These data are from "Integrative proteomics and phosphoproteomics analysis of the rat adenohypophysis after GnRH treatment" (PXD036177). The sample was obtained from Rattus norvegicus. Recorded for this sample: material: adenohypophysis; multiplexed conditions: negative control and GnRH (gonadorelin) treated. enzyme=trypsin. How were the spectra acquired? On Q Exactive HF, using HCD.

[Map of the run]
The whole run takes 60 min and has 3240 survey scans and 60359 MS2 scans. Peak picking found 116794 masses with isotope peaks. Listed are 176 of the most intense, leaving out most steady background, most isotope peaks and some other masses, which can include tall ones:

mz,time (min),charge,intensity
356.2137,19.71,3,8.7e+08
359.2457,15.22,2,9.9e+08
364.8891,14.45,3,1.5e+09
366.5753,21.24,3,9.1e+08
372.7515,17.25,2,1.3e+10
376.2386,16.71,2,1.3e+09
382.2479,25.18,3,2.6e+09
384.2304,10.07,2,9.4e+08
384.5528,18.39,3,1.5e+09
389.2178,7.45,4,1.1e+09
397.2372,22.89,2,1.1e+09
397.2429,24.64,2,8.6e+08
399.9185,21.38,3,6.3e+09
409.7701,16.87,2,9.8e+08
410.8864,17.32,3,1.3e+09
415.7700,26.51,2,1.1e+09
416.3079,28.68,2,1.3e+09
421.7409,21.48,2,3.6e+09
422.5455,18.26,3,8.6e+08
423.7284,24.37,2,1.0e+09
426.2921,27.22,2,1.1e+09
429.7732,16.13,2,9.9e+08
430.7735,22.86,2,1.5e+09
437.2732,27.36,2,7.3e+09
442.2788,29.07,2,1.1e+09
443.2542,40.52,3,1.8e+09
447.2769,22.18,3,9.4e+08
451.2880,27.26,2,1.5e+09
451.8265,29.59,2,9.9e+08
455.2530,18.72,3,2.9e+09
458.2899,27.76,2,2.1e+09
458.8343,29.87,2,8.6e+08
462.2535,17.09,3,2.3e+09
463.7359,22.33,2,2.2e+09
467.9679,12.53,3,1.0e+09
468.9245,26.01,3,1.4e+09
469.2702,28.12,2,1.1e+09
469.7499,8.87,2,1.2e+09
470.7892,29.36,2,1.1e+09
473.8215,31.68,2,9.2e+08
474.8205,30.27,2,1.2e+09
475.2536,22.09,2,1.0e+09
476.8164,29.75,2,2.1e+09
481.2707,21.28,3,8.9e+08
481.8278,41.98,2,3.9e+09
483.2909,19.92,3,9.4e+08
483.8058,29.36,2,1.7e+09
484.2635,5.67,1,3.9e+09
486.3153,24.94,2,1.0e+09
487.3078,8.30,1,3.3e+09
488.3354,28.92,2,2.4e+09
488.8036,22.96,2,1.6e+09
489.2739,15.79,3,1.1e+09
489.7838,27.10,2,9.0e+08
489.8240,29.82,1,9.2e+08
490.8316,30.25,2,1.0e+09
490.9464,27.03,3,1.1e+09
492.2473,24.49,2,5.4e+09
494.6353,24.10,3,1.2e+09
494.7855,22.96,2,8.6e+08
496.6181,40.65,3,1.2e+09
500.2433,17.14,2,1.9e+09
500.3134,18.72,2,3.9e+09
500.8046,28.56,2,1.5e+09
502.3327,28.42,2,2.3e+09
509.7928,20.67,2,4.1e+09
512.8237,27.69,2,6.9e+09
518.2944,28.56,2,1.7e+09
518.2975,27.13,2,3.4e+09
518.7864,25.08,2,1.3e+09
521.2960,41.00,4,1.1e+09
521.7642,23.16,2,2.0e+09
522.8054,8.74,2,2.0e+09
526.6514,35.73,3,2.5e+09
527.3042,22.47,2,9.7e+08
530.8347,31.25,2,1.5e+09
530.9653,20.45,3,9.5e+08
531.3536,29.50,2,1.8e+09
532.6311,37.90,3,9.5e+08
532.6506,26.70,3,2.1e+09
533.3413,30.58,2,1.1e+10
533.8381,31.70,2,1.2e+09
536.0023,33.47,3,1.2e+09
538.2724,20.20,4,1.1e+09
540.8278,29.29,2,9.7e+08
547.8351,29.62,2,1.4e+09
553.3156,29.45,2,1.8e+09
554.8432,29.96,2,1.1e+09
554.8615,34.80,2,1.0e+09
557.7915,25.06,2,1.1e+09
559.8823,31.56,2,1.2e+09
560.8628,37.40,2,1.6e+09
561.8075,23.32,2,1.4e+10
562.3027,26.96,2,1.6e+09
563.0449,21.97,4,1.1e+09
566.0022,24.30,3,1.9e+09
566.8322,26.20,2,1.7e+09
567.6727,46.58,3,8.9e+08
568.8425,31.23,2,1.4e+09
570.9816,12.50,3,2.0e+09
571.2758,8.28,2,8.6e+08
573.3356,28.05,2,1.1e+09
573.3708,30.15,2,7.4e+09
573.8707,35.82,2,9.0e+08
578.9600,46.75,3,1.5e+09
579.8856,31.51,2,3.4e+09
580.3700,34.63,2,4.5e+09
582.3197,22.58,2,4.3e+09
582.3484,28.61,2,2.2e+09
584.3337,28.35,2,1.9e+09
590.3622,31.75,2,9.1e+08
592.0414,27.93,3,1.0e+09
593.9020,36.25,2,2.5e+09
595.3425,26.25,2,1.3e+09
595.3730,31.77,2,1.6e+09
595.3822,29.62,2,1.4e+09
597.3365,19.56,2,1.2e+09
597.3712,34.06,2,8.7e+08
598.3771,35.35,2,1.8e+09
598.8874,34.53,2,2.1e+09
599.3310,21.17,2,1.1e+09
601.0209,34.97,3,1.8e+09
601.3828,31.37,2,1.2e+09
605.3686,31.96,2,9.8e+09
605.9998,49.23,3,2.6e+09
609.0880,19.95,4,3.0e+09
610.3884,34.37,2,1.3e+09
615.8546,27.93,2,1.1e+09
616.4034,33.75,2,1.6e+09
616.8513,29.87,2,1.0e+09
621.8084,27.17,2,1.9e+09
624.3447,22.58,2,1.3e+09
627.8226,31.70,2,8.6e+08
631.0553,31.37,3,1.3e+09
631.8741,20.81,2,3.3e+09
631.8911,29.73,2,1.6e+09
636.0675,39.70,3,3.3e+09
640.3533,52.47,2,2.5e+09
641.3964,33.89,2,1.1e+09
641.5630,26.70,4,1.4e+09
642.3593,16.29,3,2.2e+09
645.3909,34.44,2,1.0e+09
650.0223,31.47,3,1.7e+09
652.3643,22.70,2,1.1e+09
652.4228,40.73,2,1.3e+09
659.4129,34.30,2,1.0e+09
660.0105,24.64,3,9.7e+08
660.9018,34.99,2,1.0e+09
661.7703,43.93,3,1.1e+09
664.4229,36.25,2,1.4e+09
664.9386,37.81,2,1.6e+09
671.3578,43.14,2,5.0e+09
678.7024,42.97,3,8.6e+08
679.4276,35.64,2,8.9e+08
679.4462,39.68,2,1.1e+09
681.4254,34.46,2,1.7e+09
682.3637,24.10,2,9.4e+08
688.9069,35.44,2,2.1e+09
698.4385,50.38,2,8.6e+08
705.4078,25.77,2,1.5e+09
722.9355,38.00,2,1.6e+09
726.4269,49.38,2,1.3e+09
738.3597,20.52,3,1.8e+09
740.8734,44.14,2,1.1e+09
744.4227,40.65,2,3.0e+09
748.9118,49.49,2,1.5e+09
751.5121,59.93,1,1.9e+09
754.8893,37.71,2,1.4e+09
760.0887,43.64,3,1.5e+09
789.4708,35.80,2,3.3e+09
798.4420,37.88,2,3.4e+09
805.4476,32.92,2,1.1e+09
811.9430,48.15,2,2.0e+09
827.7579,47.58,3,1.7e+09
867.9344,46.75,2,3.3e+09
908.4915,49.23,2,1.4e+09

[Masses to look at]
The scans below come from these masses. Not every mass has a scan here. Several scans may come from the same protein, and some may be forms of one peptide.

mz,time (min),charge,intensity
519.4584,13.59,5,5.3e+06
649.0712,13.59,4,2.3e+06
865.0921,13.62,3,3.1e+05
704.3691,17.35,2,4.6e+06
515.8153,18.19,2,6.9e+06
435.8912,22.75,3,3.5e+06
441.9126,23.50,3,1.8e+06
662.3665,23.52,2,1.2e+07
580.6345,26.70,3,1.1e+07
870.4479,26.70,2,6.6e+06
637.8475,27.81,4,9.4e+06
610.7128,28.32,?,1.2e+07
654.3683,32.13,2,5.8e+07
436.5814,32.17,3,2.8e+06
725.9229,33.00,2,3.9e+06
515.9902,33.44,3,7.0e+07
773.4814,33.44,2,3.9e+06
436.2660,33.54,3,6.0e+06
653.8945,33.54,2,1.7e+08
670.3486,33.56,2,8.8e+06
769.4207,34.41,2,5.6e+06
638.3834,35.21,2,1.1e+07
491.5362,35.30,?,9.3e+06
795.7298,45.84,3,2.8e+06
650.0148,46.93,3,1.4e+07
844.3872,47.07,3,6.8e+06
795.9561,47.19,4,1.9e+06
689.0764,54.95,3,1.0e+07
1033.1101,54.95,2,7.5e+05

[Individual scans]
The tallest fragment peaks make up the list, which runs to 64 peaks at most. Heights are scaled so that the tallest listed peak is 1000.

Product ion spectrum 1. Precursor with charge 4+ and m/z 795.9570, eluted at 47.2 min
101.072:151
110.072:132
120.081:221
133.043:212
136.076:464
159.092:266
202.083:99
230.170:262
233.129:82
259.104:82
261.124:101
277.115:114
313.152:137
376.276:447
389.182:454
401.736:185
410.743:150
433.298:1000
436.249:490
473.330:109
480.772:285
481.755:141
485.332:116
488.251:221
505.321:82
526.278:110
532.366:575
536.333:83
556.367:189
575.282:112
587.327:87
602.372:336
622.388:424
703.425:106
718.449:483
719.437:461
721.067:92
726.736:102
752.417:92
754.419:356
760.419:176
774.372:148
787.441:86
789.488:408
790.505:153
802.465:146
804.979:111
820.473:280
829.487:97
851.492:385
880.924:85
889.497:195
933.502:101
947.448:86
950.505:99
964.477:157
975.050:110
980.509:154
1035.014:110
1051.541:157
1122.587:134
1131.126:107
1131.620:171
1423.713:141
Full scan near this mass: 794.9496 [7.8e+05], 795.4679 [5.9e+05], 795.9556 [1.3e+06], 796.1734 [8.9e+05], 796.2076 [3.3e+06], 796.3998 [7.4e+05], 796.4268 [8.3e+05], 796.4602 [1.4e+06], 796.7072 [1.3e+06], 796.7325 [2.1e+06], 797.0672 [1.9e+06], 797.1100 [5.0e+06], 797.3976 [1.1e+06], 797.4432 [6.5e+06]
Plausible peptides: {"(+229.16)-AALHPPALAVLSHTPDGATQTIAWVGK(+229.16)": 0.99}
What each peak is: 101.072 -> imm. Q, 110.072 -> imm. H, 159.092 -> imm. W, 230.170 -> intact tag, 376.276 -> y1, 433.298 -> y2, 485.332 -> b3, 532.366 -> y3, 536.333 -> b9++, 622.388 -> b4, 718.449 -> y4, 719.437 -> b5, 726.736 -> b20+++, 760.419 -> b21+++, 789.488 -> y5, 804.979 -> b14++, 975.050 -> b18++, 1131.126 -> b21-H2O++, 1131.620 -> b21-NH3++

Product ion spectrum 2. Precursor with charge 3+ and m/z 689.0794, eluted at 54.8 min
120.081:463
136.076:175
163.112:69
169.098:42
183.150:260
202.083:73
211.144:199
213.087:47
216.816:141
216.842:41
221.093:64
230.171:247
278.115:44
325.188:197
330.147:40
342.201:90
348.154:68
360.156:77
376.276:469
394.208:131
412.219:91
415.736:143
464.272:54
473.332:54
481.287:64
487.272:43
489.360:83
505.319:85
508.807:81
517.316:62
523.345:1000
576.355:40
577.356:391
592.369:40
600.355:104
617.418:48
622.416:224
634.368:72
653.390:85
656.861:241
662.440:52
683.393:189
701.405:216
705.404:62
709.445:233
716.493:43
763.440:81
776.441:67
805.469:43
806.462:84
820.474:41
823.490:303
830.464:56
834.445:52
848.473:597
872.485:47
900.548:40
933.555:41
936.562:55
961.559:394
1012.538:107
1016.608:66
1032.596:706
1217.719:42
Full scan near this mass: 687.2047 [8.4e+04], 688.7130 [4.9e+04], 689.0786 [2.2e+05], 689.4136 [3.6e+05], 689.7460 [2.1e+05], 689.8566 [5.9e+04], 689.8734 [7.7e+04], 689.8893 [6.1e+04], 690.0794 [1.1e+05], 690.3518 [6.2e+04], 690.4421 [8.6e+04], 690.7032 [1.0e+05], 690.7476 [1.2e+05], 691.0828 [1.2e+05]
Plausible peptides: {"(+229.16)-EQLTFLAPLNSVFK(+229.16)": 0.99}
What each peak is: 120.081 -> imm. F, 169.098 -> internal-AP, 183.150 -> internal-PL-CO, 202.083 -> internal-NS, 211.144 -> internal-PL, 230.171 -> intact tag, 325.188 -> internal-PLN, 376.276 -> y1, 412.219 -> internal-PLNS, 487.272 -> b2, 508.807 -> y7-NH3++, 517.316 -> y7++, 523.345 -> y2, 600.355 -> b3, 622.416 -> y3, 683.393 -> p-NH3+++, 701.405 -> b4, 709.445 -> y4, 805.469 -> y5-H2O, 806.462 -> y5-NH3, 820.474 -> a5, 823.490 -> y5, 830.464 -> b5-H2O, 848.473 -> b5, 961.559 -> b6, 1016.608 -> y7-NH3, 1032.596 -> b7
Probably mixed in: (+229.16)-YLFPFDYLAAEEK(+229.16)/3 at m/z 688.71, with 505.319 -> y2, 653.390 -> b3, 705.404 -> y4, 776.441 -> y5, 1012.538 -> b6

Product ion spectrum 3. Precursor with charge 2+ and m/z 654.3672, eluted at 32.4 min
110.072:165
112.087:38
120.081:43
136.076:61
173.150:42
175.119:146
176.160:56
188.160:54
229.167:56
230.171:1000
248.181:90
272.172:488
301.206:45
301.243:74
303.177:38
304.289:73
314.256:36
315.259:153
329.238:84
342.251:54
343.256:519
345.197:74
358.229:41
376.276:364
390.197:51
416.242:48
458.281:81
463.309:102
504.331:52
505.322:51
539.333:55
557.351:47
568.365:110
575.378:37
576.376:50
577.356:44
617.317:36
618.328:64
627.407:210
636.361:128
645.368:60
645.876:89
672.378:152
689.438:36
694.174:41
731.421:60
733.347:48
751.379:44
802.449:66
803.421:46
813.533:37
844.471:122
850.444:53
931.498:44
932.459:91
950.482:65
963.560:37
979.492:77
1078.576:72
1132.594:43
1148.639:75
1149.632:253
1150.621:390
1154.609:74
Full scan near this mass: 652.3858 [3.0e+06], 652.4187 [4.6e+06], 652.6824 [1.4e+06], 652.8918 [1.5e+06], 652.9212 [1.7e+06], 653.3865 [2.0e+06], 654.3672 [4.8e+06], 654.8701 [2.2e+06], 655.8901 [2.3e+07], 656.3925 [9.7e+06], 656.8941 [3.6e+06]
Plausible peptides: {"(+229.16)-VEVDMEK(+229.16)": 0.99}
What each peak is: 230.171 -> intact tag, 301.243 -> a1, 329.238 -> b1, 376.276 -> y1, 458.281 -> b2, 505.322 -> y2, 539.333 -> b3-H2O, 557.351 -> b3, 636.361 -> y3, 645.368 -> p-H2O++, 645.876 -> p-H2O++ iso1, 672.378 -> b4, 751.379 -> y4, 803.421 -> b5, 850.444 -> y5, 932.459 -> b6, 979.492 -> y6

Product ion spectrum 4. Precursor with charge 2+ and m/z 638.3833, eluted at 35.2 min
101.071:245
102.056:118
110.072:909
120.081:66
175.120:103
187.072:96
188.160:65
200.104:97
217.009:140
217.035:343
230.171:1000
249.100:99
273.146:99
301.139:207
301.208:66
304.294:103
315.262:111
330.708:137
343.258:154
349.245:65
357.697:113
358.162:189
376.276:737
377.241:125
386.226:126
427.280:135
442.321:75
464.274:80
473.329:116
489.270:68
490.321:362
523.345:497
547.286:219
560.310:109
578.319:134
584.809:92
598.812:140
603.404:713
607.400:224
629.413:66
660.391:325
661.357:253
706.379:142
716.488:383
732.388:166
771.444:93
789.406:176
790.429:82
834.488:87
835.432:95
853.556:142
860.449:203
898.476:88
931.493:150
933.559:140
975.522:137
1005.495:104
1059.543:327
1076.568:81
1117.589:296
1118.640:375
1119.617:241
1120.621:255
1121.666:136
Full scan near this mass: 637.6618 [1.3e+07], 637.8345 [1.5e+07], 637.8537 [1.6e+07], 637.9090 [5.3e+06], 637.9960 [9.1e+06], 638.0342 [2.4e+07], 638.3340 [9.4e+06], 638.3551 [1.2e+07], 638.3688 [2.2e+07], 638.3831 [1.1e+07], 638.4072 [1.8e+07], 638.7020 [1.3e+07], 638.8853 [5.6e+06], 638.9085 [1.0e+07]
Plausible peptides: no reliable match

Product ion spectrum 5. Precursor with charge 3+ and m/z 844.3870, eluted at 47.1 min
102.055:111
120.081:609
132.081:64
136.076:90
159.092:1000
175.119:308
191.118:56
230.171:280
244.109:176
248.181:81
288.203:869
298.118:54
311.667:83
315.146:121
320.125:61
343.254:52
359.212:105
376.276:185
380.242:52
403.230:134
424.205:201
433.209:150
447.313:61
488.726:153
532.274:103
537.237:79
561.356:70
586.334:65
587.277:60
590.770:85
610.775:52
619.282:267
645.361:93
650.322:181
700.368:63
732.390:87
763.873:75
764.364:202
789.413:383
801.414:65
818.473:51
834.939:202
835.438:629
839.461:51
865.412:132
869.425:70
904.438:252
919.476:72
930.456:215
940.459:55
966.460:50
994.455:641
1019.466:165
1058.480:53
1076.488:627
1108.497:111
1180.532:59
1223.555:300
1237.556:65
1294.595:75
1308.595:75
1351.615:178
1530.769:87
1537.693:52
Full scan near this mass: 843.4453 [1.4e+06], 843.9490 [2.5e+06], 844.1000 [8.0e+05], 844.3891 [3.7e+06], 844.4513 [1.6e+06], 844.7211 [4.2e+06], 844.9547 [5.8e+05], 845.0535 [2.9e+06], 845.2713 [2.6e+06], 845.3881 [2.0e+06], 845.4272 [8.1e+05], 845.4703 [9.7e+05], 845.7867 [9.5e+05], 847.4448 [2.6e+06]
Plausible peptides: {"(+229.16)-M(+15.99)C(+57.02)INTEWGAFGDDGSLEDIR": 0.99}
What each peak is: 102.055 -> imm. E, 120.081 -> imm. F, 159.092 -> imm. W, 175.119 -> y1, 230.171 -> intact tag, 244.109 -> internal-WG, 288.203 -> y2, 315.146 -> internal-WGA, 320.125 -> internal-FGD, 403.230 -> y3, 532.274 -> y4, 537.237 -> b2, 645.361 -> y5, 650.322 -> b3, 700.368 -> b4-CH4SO, 732.390 -> y6, 764.364 -> b4, 789.413 -> y7, 801.414 -> b5-CH4SO, 865.412 -> b5, 904.438 -> y8, 930.456 -> b6-CH4SO, 966.460 -> a6, 994.455 -> b6, 1019.466 -> y9, 1058.480 -> y10-H2O, 1076.488 -> y10, 1180.532 -> b7, 1223.555 -> y11, 1237.556 -> b8, 1294.595 -> y12, 1308.595 -> b9, 1351.615 -> y13, 1537.693 -> y14

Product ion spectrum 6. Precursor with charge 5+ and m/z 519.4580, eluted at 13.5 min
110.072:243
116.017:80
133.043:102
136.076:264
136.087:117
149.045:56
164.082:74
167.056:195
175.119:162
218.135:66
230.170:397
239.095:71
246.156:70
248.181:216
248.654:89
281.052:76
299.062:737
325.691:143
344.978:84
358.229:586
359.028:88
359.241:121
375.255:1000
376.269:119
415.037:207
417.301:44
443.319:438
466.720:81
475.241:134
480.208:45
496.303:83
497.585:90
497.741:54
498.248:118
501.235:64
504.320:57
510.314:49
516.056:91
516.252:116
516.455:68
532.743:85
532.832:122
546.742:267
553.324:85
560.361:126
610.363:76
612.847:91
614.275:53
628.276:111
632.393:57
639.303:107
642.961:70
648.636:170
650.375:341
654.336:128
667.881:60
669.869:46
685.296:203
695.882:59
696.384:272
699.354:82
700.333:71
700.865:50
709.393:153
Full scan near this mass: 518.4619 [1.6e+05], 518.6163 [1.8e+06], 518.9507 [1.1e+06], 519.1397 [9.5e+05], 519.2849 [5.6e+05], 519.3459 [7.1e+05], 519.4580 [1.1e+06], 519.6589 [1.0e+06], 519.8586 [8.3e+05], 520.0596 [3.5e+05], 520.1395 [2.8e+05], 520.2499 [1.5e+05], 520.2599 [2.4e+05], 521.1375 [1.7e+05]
Plausible peptides: {"(+229.16)-EREQC(+57.02)C(+57.02)YNC(+57.02)GK(+229.16)PGHLAR": 0.99}
What each peak is: 110.072 -> imm. H, 133.043 -> imm. C(cam), 136.076 -> imm. Y, 175.119 -> y1, 230.170 -> intact tag, 246.156 -> y2, 248.654 -> y4++, 325.691 -> y6++, 359.241 -> y3, 496.303 -> y4, 504.320 -> y7++, 516.056 -> p-NH3^5, 516.252 -> p-NH3^5 iso1, 516.455 -> p-NH3^5 iso2, 532.832 -> y8++, 546.742 -> b6++, 553.324 -> y5, 612.847 -> y9++, 628.276 -> b7++, 648.636 -> b11+++, 650.375 -> y6, 669.869 -> y10++, 685.296 -> b8++

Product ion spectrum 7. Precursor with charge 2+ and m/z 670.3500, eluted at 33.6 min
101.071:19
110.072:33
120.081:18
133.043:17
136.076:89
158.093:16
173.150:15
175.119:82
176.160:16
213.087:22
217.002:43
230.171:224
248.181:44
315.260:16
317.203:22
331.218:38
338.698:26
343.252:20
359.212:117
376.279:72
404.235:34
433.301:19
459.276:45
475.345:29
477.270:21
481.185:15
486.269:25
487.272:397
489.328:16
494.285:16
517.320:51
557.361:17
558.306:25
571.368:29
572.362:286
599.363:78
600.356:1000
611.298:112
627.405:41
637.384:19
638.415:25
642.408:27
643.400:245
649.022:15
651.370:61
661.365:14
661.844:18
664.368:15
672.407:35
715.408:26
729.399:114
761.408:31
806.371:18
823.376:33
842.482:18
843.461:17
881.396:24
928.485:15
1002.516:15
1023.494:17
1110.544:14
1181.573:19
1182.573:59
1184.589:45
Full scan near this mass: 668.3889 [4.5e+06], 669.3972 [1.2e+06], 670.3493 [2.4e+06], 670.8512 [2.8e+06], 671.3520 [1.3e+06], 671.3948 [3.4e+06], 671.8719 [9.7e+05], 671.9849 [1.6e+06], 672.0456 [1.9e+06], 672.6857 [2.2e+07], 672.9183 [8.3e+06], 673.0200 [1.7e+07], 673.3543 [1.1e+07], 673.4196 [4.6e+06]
Plausible peptides: {"(+229.16)-SSLPDIC(+57.02)YR": 0.99}
What each peak is: 133.043 -> imm. C(cam), 136.076 -> imm. Y, 158.093 -> y1-NH3, 175.119 -> y1, 230.171 -> intact tag, 317.203 -> b1, 404.235 -> b2, 481.185 -> y3-NH3, 489.328 -> a3, 517.320 -> b3, 611.298 -> y4, 729.399 -> b5, 823.376 -> y6, 842.482 -> b6, 1002.516 -> b7, 1023.494 -> y8

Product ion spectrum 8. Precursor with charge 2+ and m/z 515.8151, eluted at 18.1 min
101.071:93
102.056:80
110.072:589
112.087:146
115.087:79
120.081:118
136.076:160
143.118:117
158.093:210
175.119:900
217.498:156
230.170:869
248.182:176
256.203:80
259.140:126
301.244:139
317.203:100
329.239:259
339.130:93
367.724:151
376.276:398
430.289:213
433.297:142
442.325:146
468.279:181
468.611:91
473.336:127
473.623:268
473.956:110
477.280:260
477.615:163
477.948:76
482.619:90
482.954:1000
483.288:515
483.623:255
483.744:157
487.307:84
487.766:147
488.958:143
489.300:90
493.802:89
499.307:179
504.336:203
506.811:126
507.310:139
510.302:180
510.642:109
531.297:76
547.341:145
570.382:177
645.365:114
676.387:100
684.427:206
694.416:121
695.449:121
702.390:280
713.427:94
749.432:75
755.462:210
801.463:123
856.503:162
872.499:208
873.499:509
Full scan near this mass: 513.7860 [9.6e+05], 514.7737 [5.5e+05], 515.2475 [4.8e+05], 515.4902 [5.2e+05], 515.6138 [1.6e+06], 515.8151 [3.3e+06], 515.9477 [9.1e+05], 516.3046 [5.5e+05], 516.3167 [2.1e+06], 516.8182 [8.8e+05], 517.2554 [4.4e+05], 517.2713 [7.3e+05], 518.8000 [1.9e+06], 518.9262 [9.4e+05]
Plausible peptides: {"(+229.16)-VLQNATR": 0.98}
What each peak is: 101.071 -> imm. Q, 112.087 -> imm. R-NH3, 158.093 -> y1-NH3, 175.119 -> y1, 230.170 -> intact tag, 259.140 -> y2-NH3, 301.244 -> a1, 329.239 -> b1, 442.325 -> b2, 506.811 -> p-H2O++, 507.310 -> p-H2O++ iso1, 570.382 -> b3, 684.427 -> b4, 702.390 -> y6, 755.462 -> b5, 856.503 -> b6

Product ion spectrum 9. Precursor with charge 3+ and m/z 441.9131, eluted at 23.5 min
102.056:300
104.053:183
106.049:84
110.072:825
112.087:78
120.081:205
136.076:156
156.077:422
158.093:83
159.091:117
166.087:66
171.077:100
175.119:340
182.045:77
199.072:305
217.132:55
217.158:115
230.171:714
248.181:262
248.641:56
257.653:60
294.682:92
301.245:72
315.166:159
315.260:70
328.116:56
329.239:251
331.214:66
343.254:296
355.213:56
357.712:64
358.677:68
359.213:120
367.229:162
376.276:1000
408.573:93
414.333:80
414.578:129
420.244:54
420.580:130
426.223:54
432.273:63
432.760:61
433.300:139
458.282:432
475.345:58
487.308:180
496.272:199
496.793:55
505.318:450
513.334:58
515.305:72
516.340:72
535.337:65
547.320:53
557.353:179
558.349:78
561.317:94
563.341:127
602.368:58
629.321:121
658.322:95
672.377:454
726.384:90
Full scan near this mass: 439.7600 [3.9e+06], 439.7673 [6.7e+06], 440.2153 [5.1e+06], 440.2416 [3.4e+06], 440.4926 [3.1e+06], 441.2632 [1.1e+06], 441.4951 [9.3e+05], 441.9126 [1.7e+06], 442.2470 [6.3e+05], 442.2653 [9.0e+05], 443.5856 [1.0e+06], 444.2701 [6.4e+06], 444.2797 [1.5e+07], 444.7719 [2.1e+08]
Against scan 3, the neutral mass is about 16.00 Da heavier. Shared peaks include that scan's b1, b2, b3, b4, y1 and y2.
Plausible peptides: {"(+229.16)-VEVDM(+15.99)EK(+229.16)": 0.99}
What each peak is: 102.056 -> imm. E, 104.053 -> imm. M, 230.171 -> intact tag, 301.245 -> a1, 329.239 -> b1, 376.276 -> y1, 420.580 -> p-CH4SO+++, 458.282 -> b2, 487.308 -> y2-H2O, 505.318 -> y2, 557.353 -> b3, 672.377 -> b4

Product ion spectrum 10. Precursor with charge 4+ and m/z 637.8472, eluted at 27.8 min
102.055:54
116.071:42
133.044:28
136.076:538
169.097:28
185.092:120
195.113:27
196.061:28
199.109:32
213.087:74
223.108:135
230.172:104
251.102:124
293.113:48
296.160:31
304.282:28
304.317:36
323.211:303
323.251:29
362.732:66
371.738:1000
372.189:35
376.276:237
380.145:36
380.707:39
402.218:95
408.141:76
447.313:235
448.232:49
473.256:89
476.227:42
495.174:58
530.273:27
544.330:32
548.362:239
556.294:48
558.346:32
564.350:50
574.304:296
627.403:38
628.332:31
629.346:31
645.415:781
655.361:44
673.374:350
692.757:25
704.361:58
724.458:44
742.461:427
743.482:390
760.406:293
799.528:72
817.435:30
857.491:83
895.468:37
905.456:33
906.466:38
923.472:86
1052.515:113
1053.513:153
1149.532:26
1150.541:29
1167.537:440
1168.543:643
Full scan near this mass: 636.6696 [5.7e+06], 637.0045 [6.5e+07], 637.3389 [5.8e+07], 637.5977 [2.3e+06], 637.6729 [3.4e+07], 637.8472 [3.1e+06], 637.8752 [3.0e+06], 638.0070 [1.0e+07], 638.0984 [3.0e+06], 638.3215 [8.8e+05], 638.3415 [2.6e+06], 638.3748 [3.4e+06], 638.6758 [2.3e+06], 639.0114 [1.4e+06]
Plausible peptides: {"(+229.16)-NSLC(+57.02)IENSC(+57.02)IAAHDK(+229.16)K(+229.16) via the M+1 peak": 0.45}
What each peak is: 102.055 -> imm. E, 133.044 -> imm. C(cam), 230.172 -> intact tag, 376.276 -> y1, 544.330 -> b3, 564.350 -> y6++, 704.361 -> b4

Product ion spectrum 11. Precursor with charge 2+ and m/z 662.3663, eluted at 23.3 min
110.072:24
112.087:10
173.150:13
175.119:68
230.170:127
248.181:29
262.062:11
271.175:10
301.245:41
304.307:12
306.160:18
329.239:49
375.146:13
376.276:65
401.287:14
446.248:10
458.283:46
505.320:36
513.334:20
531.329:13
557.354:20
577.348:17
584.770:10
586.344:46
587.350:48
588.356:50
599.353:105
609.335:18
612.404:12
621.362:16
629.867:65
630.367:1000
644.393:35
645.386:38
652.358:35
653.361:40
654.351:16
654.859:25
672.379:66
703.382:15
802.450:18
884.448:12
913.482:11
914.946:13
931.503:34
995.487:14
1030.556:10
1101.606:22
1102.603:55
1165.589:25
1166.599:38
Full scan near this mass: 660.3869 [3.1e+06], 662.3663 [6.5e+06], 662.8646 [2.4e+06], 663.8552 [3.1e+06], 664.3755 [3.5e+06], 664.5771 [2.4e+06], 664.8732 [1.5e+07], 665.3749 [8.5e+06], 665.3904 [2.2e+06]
Same neutral mass as scan 9, in a different charge state and at about the same time. The peaks in common include scan 9's b1, b2, b3, b4, y1 and y2.
Plausible peptides: {"(+229.16)-VEVDM(+15.99)EK(+229.16)": 0.99}
What each peak is: 230.170 -> intact tag, 301.245 -> a1, 329.239 -> b1, 376.276 -> y1, 458.283 -> b2, 505.320 -> y2, 557.354 -> b3, 588.356 -> y3-CH4SO, 630.367 -> p-CH4SO++, 652.358 -> y3, 653.361 -> p-H2O++, 672.379 -> b4, 703.382 -> y4-CH4SO, 802.450 -> y5-CH4SO, 931.503 -> y6-CH4SO, 995.487 -> y6

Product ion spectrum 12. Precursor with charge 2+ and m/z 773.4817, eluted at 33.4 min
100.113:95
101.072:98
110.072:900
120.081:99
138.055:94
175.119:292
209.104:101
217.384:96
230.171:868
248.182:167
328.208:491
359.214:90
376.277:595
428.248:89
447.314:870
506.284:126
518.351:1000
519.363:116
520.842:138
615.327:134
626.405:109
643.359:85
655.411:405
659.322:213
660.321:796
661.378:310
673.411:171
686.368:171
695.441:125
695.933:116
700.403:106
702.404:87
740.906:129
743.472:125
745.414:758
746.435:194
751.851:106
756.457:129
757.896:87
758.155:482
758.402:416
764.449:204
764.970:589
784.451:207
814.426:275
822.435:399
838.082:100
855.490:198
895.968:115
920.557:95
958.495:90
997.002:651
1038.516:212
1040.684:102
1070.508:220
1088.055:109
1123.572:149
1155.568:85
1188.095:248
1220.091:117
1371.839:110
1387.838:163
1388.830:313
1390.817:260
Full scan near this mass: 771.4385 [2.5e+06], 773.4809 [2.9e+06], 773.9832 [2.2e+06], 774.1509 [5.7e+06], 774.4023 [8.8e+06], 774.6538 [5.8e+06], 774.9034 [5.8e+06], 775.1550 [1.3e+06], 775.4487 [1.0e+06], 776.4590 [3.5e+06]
Plausible peptides: {"(+229.16)-FEGK(+229.16)PLLQR": 0.85}
What each peak is: 101.072 -> imm. Q, 120.081 -> imm. F, 175.119 -> y1, 230.171 -> intact tag, 506.284 -> b2, 520.842 -> y7++, 626.405 -> y5, 764.970 -> p-NH3++, 920.557 -> b4, 1040.684 -> y7, 1371.839 -> b8

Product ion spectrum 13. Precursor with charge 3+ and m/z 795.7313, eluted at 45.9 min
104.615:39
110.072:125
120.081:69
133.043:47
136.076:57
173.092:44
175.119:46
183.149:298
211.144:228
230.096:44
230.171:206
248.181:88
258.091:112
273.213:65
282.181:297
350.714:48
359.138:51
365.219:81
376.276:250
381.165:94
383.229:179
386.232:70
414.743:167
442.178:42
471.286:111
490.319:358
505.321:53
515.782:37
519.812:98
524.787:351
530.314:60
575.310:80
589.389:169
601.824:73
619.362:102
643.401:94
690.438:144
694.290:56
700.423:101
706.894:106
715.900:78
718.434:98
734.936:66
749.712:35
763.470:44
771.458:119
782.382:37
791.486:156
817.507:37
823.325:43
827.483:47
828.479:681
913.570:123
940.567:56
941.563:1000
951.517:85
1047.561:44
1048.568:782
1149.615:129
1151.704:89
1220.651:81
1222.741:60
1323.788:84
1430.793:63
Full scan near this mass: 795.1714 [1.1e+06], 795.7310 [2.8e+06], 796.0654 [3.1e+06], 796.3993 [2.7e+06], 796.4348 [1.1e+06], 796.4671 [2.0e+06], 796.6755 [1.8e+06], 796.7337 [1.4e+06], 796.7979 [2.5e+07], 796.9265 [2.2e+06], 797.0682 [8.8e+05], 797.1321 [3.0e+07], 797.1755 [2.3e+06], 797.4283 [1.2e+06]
Plausible peptides: {"(+229.16)-C(+47.98)PTDELSLSNC(+57.02)AVVNEK(+229.16)": 0.90}
What each peak is: 133.043 -> imm. C(cam), 230.171 -> intact tag, 350.714 -> y4-H2O++, 376.276 -> y1, 381.165 -> b1, 505.321 -> y2, 515.782 -> y7-H2O++, 524.787 -> y7++, 619.362 -> y3, 694.290 -> b4, 700.423 -> y4-H2O, 718.434 -> y4, 817.507 -> y5, 823.325 -> b5, 1048.568 -> y7

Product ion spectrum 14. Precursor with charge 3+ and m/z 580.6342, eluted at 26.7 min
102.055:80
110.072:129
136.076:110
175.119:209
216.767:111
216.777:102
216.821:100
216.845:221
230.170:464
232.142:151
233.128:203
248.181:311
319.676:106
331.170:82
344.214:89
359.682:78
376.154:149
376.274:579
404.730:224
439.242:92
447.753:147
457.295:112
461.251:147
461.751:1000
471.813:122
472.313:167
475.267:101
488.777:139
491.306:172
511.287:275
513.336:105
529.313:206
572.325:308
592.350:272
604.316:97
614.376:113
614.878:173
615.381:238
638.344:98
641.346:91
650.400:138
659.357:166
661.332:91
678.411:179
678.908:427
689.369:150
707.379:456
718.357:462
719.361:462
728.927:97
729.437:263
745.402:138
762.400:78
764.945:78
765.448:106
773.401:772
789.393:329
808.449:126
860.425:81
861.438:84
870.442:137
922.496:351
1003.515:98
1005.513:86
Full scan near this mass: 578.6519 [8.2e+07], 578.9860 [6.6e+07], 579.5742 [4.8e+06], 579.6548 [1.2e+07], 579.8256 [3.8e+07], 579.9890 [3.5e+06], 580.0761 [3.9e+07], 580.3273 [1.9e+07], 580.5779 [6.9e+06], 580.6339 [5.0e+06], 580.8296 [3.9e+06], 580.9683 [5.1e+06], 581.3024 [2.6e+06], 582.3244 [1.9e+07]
Plausible peptides: {"(+229.16)-NIDSNPYDTDK(+229.16)": 0.99}
What each peak is: 136.076 -> imm. Y, 230.170 -> intact tag, 344.214 -> b1, 376.154 -> internal-PYD, 376.274 -> y1, 457.295 -> b2, 491.306 -> y2, 572.325 -> b3, 592.350 -> y3, 641.346 -> b4-H2O, 659.357 -> b4, 689.369 -> y4-H2O, 707.379 -> y4, 745.402 -> a5, 773.401 -> b5, 870.442 -> p++

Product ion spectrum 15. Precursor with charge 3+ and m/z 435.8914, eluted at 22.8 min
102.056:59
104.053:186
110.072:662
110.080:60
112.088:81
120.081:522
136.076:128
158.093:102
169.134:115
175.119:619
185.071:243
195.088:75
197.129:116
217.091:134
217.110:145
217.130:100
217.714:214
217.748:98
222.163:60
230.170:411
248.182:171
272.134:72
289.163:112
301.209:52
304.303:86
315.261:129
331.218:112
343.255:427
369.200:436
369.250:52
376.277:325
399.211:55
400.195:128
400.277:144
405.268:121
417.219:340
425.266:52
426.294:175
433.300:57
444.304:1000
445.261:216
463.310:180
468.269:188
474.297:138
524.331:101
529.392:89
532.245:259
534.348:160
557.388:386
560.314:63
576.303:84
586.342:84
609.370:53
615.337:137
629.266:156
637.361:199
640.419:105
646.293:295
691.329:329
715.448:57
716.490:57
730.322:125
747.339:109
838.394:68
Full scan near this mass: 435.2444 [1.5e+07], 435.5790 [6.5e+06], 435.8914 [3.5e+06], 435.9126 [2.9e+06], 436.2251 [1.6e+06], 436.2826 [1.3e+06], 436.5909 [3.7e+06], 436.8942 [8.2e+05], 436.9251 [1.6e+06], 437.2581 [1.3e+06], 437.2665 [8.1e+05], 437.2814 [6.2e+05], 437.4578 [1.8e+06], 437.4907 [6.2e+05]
Plausible peptides: {"(+229.16)-TNMDFVGHR": 0.99}
What each peak is: 104.053 -> imm. M, 110.072 -> imm. H, 112.088 -> imm. R-NH3, 120.081 -> imm. F, 158.093 -> y1-NH3, 175.119 -> y1, 230.170 -> intact tag, 331.218 -> b1, 369.200 -> y3, 445.261 -> b2, 468.269 -> y4, 576.303 -> b3, 615.337 -> y5, 691.329 -> b4, 838.394 -> b5

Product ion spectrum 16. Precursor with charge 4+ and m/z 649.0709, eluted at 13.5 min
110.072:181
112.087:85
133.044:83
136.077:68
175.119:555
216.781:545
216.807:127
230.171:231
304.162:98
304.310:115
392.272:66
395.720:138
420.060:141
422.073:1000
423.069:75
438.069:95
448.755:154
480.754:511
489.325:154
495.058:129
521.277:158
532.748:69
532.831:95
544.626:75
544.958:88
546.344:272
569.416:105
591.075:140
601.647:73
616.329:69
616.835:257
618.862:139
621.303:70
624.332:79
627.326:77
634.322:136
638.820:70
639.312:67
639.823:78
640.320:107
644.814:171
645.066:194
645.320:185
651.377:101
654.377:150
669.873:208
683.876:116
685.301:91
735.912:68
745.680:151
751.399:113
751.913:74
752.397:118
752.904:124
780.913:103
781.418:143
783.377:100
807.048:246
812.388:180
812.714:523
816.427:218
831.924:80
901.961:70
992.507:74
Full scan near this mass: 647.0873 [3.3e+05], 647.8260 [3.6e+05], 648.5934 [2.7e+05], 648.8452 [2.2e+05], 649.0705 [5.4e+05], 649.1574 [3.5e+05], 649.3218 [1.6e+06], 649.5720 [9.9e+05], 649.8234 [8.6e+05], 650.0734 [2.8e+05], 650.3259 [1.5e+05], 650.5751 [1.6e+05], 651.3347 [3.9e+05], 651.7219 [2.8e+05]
The same neutral mass as scan 6, at another charge and at about the same time. Recurring here: scan 6's b8++, y1, y8++ and y10++.
Plausible peptides: {"(+229.16)-EREQC(+57.02)C(+57.02)YNC(+57.02)GK(+229.16)PGHLAR": 0.90}
What each peak is: 110.072 -> imm. H, 112.087 -> imm. R-NH3, 133.044 -> imm. C(cam), 136.077 -> imm. Y, 175.119 -> y1, 230.171 -> intact tag, 532.831 -> y8++, 627.326 -> b3-NH3, 644.814 -> p-NH3++++, 645.066 -> p-NH3++++ iso1, 645.320 -> p-NH3++++ iso2, 669.873 -> y10++, 685.301 -> b8++, 745.680 -> b14+++, 751.399 -> y11++, 783.377 -> b15+++, 807.048 -> b16+++

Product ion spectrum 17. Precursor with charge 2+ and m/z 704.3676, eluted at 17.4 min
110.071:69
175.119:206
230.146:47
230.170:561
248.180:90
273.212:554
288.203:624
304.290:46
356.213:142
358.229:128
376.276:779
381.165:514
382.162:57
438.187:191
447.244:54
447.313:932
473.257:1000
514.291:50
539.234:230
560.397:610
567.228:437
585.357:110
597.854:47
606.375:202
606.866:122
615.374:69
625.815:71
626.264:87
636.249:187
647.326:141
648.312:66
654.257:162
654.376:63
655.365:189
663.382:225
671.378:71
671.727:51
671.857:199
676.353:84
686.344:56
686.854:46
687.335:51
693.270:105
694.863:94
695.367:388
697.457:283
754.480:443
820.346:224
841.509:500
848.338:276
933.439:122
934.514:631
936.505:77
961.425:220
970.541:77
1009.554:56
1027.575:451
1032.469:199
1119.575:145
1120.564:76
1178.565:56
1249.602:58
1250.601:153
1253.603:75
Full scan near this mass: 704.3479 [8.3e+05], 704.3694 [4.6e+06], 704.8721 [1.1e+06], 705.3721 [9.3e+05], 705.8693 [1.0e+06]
Plausible peptides: {"(+229.16)-C(+47.98)GESGHLAK(+229.16)": 0.90}
What each peak is: 110.071 -> imm. H, 230.170 -> intact tag, 376.276 -> y1, 381.165 -> b1, 438.187 -> b2, 447.313 -> y2, 514.291 -> y8++, 539.234 -> a3, 560.397 -> y3, 567.228 -> b3, 626.264 -> a4, 636.249 -> b4-H2O, 654.257 -> b4, 693.270 -> b5-H2O, 695.367 -> p-H2O++, 697.457 -> y4, 754.480 -> y5, 820.346 -> a6, 841.509 -> y6, 848.338 -> b6, 961.425 -> b7, 1009.554 -> y8-H2O, 1027.575 -> y8, 1032.469 -> b8

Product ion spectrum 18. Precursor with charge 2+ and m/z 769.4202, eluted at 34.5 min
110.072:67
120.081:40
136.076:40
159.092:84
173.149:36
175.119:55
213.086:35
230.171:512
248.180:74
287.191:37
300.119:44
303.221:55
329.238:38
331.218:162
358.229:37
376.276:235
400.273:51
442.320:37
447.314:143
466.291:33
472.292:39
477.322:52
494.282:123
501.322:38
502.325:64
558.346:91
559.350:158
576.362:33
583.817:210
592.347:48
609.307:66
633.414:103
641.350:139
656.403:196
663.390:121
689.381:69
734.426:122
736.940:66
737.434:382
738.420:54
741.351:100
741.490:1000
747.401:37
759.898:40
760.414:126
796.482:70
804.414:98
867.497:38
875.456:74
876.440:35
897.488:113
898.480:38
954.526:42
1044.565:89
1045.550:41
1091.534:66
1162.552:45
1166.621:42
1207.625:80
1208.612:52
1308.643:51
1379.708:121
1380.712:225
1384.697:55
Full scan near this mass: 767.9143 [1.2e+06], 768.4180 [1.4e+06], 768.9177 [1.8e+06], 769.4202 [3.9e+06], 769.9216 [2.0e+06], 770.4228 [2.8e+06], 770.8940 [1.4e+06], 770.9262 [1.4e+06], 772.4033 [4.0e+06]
Plausible peptides: {"(+229.16)-TYFYASEAK(+229.16)": 0.99}
What each peak is: 120.081 -> imm. F, 136.076 -> imm. Y, 230.171 -> intact tag, 303.221 -> a1, 331.218 -> b1, 376.276 -> y1, 447.314 -> y2, 466.291 -> a2, 494.282 -> b2, 558.346 -> y3-H2O, 576.362 -> y3, 641.350 -> b3, 663.390 -> y4, 734.426 -> y5, 760.414 -> p-H2O++, 804.414 -> b4, 875.456 -> b5, 897.488 -> y6, 1044.565 -> y7, 1091.534 -> b7, 1162.552 -> b8, 1207.625 -> y8

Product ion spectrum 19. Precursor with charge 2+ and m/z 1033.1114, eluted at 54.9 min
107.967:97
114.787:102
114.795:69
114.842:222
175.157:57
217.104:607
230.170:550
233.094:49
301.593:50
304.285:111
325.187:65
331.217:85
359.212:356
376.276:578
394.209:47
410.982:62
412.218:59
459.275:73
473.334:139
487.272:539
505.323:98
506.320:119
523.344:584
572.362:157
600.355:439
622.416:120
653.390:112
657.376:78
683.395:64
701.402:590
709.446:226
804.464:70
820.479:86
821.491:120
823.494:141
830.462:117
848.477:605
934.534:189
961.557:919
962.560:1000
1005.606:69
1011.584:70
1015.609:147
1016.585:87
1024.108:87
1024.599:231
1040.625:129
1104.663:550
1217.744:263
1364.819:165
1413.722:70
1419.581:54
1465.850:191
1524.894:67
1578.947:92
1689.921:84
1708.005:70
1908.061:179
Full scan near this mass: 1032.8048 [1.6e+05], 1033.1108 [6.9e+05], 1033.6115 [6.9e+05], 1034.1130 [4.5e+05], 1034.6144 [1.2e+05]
Same neutral mass as scan 2, in a different charge state and at about the same time. Shared peaks include scan 2's b4, b5, b6, y1, y2, y3, y4 and y5.
Plausible peptides: {"(+229.16)-EQLTFLAPLNSVFK(+229.16)": 0.99}
What each peak is: 230.170 -> intact tag, 325.187 -> internal-PLN, 331.217 -> a1, 359.212 -> b1, 376.276 -> y1, 412.218 -> internal-PLNS, 459.275 -> a2, 487.272 -> b2, 506.320 -> y2-NH3, 523.344 -> y2, 572.362 -> a3, 600.355 -> b3, 622.416 -> y3, 683.395 -> b4-H2O, 701.402 -> b4, 709.446 -> y4, 820.479 -> a5, 823.494 -> y5, 830.462 -> b5-H2O, 848.477 -> b5, 961.557 -> b6, 962.560 -> b6 iso1, 1015.609 -> y7-H2O, 1024.108 -> p-H2O++, 1024.599 -> p-NH3++, 1104.663 -> y8, 1217.744 -> y9, 1364.819 -> y10, 1465.850 -> y11, 1578.947 -> y12

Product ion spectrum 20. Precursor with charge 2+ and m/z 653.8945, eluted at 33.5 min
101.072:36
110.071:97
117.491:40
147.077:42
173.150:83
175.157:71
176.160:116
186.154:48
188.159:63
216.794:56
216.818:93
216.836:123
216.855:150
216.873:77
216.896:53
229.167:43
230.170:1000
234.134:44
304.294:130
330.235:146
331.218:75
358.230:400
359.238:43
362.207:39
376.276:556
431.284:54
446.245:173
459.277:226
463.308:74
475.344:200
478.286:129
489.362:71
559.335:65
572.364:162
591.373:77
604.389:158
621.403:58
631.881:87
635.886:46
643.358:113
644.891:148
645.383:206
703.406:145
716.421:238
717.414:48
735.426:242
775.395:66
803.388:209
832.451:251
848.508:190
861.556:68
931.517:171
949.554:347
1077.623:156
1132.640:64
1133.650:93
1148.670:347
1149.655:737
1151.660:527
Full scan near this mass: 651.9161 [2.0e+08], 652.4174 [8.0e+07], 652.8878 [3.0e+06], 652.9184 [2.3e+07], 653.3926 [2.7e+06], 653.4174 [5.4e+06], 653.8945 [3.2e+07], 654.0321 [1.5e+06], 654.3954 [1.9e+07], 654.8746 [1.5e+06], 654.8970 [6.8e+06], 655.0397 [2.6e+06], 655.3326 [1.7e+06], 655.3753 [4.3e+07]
Plausible peptides: {"(+229.16)-QTLMEVK(+229.16)": 0.99}
What each peak is: 101.072 -> imm. Q, 230.170 -> intact tag, 330.235 -> a1, 358.230 -> b1, 376.276 -> y1, 431.284 -> a2, 459.277 -> b2, 475.344 -> y2, 572.364 -> b3, 604.389 -> y3, 644.891 -> p-H2O++, 645.383 -> p-NH3++, 703.406 -> b4, 717.414 -> y4-H2O, 735.426 -> y4, 832.451 -> b5, 848.508 -> y5, 931.517 -> b6, 949.554 -> y6

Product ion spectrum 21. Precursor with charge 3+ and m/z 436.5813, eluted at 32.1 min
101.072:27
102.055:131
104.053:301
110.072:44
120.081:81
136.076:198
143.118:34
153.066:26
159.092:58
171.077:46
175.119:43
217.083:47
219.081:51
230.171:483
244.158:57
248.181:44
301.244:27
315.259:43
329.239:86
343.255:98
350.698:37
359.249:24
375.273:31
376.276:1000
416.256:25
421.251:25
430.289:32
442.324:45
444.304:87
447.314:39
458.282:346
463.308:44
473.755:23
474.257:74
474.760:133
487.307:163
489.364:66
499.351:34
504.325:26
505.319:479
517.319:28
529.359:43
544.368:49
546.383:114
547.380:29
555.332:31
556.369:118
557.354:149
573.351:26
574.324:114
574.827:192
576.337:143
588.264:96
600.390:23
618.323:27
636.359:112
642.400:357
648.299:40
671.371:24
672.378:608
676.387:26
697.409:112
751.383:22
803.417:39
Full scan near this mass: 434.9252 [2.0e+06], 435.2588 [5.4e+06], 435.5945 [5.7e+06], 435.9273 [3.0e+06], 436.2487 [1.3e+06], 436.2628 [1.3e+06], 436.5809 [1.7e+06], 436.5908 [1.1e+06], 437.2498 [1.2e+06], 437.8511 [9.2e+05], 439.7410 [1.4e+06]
The same neutral mass as scan 3, in a different charge state and at about the same time. Recurring here: that scan's b2, b3, b4, b5, y1, y2, y3 and y4.
Plausible peptides: {"(+229.16)-VEVDMEK(+229.16)": 0.99}
What each peak is: 102.055 -> imm. E, 104.053 -> imm. M, 230.171 -> intact tag, 244.158 -> y2-H2O++, 301.244 -> a1, 329.239 -> b1, 359.249 -> y1-NH3, 376.276 -> y1, 430.289 -> a2, 458.282 -> b2, 487.307 -> y2-H2O, 505.319 -> y2, 529.359 -> a3, 557.354 -> b3, 636.359 -> y3, 672.378 -> b4, 751.383 -> y4, 803.417 -> b5

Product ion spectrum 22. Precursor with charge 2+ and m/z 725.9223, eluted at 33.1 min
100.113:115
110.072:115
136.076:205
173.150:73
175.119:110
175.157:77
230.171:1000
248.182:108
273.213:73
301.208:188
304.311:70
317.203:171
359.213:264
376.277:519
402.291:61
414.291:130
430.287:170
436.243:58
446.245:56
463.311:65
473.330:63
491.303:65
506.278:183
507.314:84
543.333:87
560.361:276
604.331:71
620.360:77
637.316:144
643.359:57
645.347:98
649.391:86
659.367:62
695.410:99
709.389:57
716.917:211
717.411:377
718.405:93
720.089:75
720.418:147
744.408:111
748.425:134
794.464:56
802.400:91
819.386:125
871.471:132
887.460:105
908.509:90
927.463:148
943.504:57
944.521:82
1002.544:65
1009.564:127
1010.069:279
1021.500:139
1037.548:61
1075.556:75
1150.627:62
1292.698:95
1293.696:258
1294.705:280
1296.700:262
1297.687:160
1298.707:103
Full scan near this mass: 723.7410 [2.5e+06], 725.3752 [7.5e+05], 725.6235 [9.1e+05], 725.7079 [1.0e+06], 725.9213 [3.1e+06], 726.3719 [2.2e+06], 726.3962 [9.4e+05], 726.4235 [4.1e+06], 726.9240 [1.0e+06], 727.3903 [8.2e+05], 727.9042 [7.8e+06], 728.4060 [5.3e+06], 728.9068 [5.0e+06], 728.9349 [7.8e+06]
Plausible peptides: {"(+229.16)-ALENSSIMK(+229.16)": 0.99}
What each peak is: 230.171 -> intact tag, 273.213 -> a1, 301.208 -> b1, 376.277 -> y1, 414.291 -> b2, 446.245 -> y6-NH3++, 507.314 -> y2, 543.333 -> b3, 716.917 -> p-H2O++, 717.411 -> p-NH3++, 744.408 -> b5, 794.464 -> y5, 908.509 -> y6, 944.521 -> b7, 1037.548 -> y7, 1075.556 -> b8, 1150.627 -> y8

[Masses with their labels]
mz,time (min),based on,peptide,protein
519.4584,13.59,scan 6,(+229.16)-EREQC(+57.02)C(+57.02)YNC(+57.02)GK(+229.16)PGHLAR,Cnbp
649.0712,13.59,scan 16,(+229.16)-EREQC(+57.02)C(+57.02)YNC(+57.02)GK(+229.16)PGHLAR,Cnbp
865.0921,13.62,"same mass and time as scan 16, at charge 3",(+229.16)-EREQC(+57.02)C(+57.02)YNC(+57.02)GK(+229.16)PGHLAR,Cnbp
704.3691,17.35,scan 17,(+229.16)-C(+47.98)GESGHLAK(+229.16),Cnbp
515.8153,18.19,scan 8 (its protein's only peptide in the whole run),(+229.16)-VLQNATR,Elmod2 (rests on one peptide)
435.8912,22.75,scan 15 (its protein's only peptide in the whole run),(+229.16)-TNMDFVGHR,Hira (rests on one peptide)
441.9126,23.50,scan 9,(+229.16)-VEVDM(+15.99)EK(+229.16),Nsf (or a close relative)
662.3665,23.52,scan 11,(+229.16)-VEVDM(+15.99)EK(+229.16),Nsf (or a close relative)
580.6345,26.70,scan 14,(+229.16)-NIDSNPYDTDK(+229.16),Nsf
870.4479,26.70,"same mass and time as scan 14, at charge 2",(+229.16)-NIDSNPYDTDK(+229.16),Nsf
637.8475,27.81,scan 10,(+229.16)-NSLC(+57.02)IENSC(+57.02)IAAHDK(+229.16)K(+229.16) via the M+1 peak (only a guess),"Tgfbi, if the peptide is right"
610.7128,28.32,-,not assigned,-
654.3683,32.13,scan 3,(+229.16)-VEVDMEK(+229.16),Nsf (or a close relative)
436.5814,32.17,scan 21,(+229.16)-VEVDMEK(+229.16),Nsf (or a close relative)
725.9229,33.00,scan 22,(+229.16)-ALENSSIMK(+229.16),Prodh
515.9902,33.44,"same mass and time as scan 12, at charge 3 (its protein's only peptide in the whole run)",(+229.16)-FEGK(+229.16)PLLQR,Bola2 (rests on one peptide)
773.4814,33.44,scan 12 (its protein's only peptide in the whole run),(+229.16)-FEGK(+229.16)PLLQR,Bola2 (rests on one peptide)
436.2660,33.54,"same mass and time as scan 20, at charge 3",(+229.16)-QTLMEVK(+229.16),Hk1
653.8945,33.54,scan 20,(+229.16)-QTLMEVK(+229.16),Hk1
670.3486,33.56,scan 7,(+229.16)-SSLPDIC(+57.02)YR,Cnbp
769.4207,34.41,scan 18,(+229.16)-TYFYASEAK(+229.16),Prodh
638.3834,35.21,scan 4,not assigned,-
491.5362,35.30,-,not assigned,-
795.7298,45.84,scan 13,(+229.16)-C(+47.98)PTDELSLSNC(+57.02)AVVNEK(+229.16),Nsf
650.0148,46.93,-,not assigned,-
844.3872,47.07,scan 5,(+229.16)-M(+15.99)C(+57.02)INTEWGAFGDDGSLEDIR,Hk1
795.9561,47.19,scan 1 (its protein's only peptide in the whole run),(+229.16)-AALHPPALAVLSHTPDGATQTIAWVGK(+229.16),Npepl1 (rests on one peptide)
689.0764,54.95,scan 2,(+229.16)-EQLTFLAPLNSVFK(+229.16),Tgfbi
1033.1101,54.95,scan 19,(+229.16)-EQLTFLAPLNSVFK(+229.16),Tgfbi

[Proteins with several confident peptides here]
- Scans 3, 9, 11, 13, 14 and 21: 3 peptides of Vesicle-fusing ATPase (Nsf, Q9QUL6). These scans cover residues 11-27, 106-116 and 463-469 of its 744 residues. 1 of the peptides could also come from a close relative.
- Scans 5 and 20: 2 peptides of Hexokinase-1 (Hk1, P05708). These scans cover residues 255-274 and 482-488 of its 918 residues.
- Scans 6, 7, 16 and 17: 3 peptides of CCHC-type zinc finger nucleic acid binding protein (Cnbp, P62634). These scans cover residues 48-65 and 93-109 of its 177 residues.
- Scans 18 and 22: 2 peptides of Proline dehydrogenase (Prodh, F1MAR6). These scans cover residues 225-233 and 591-599 of its 626 residues.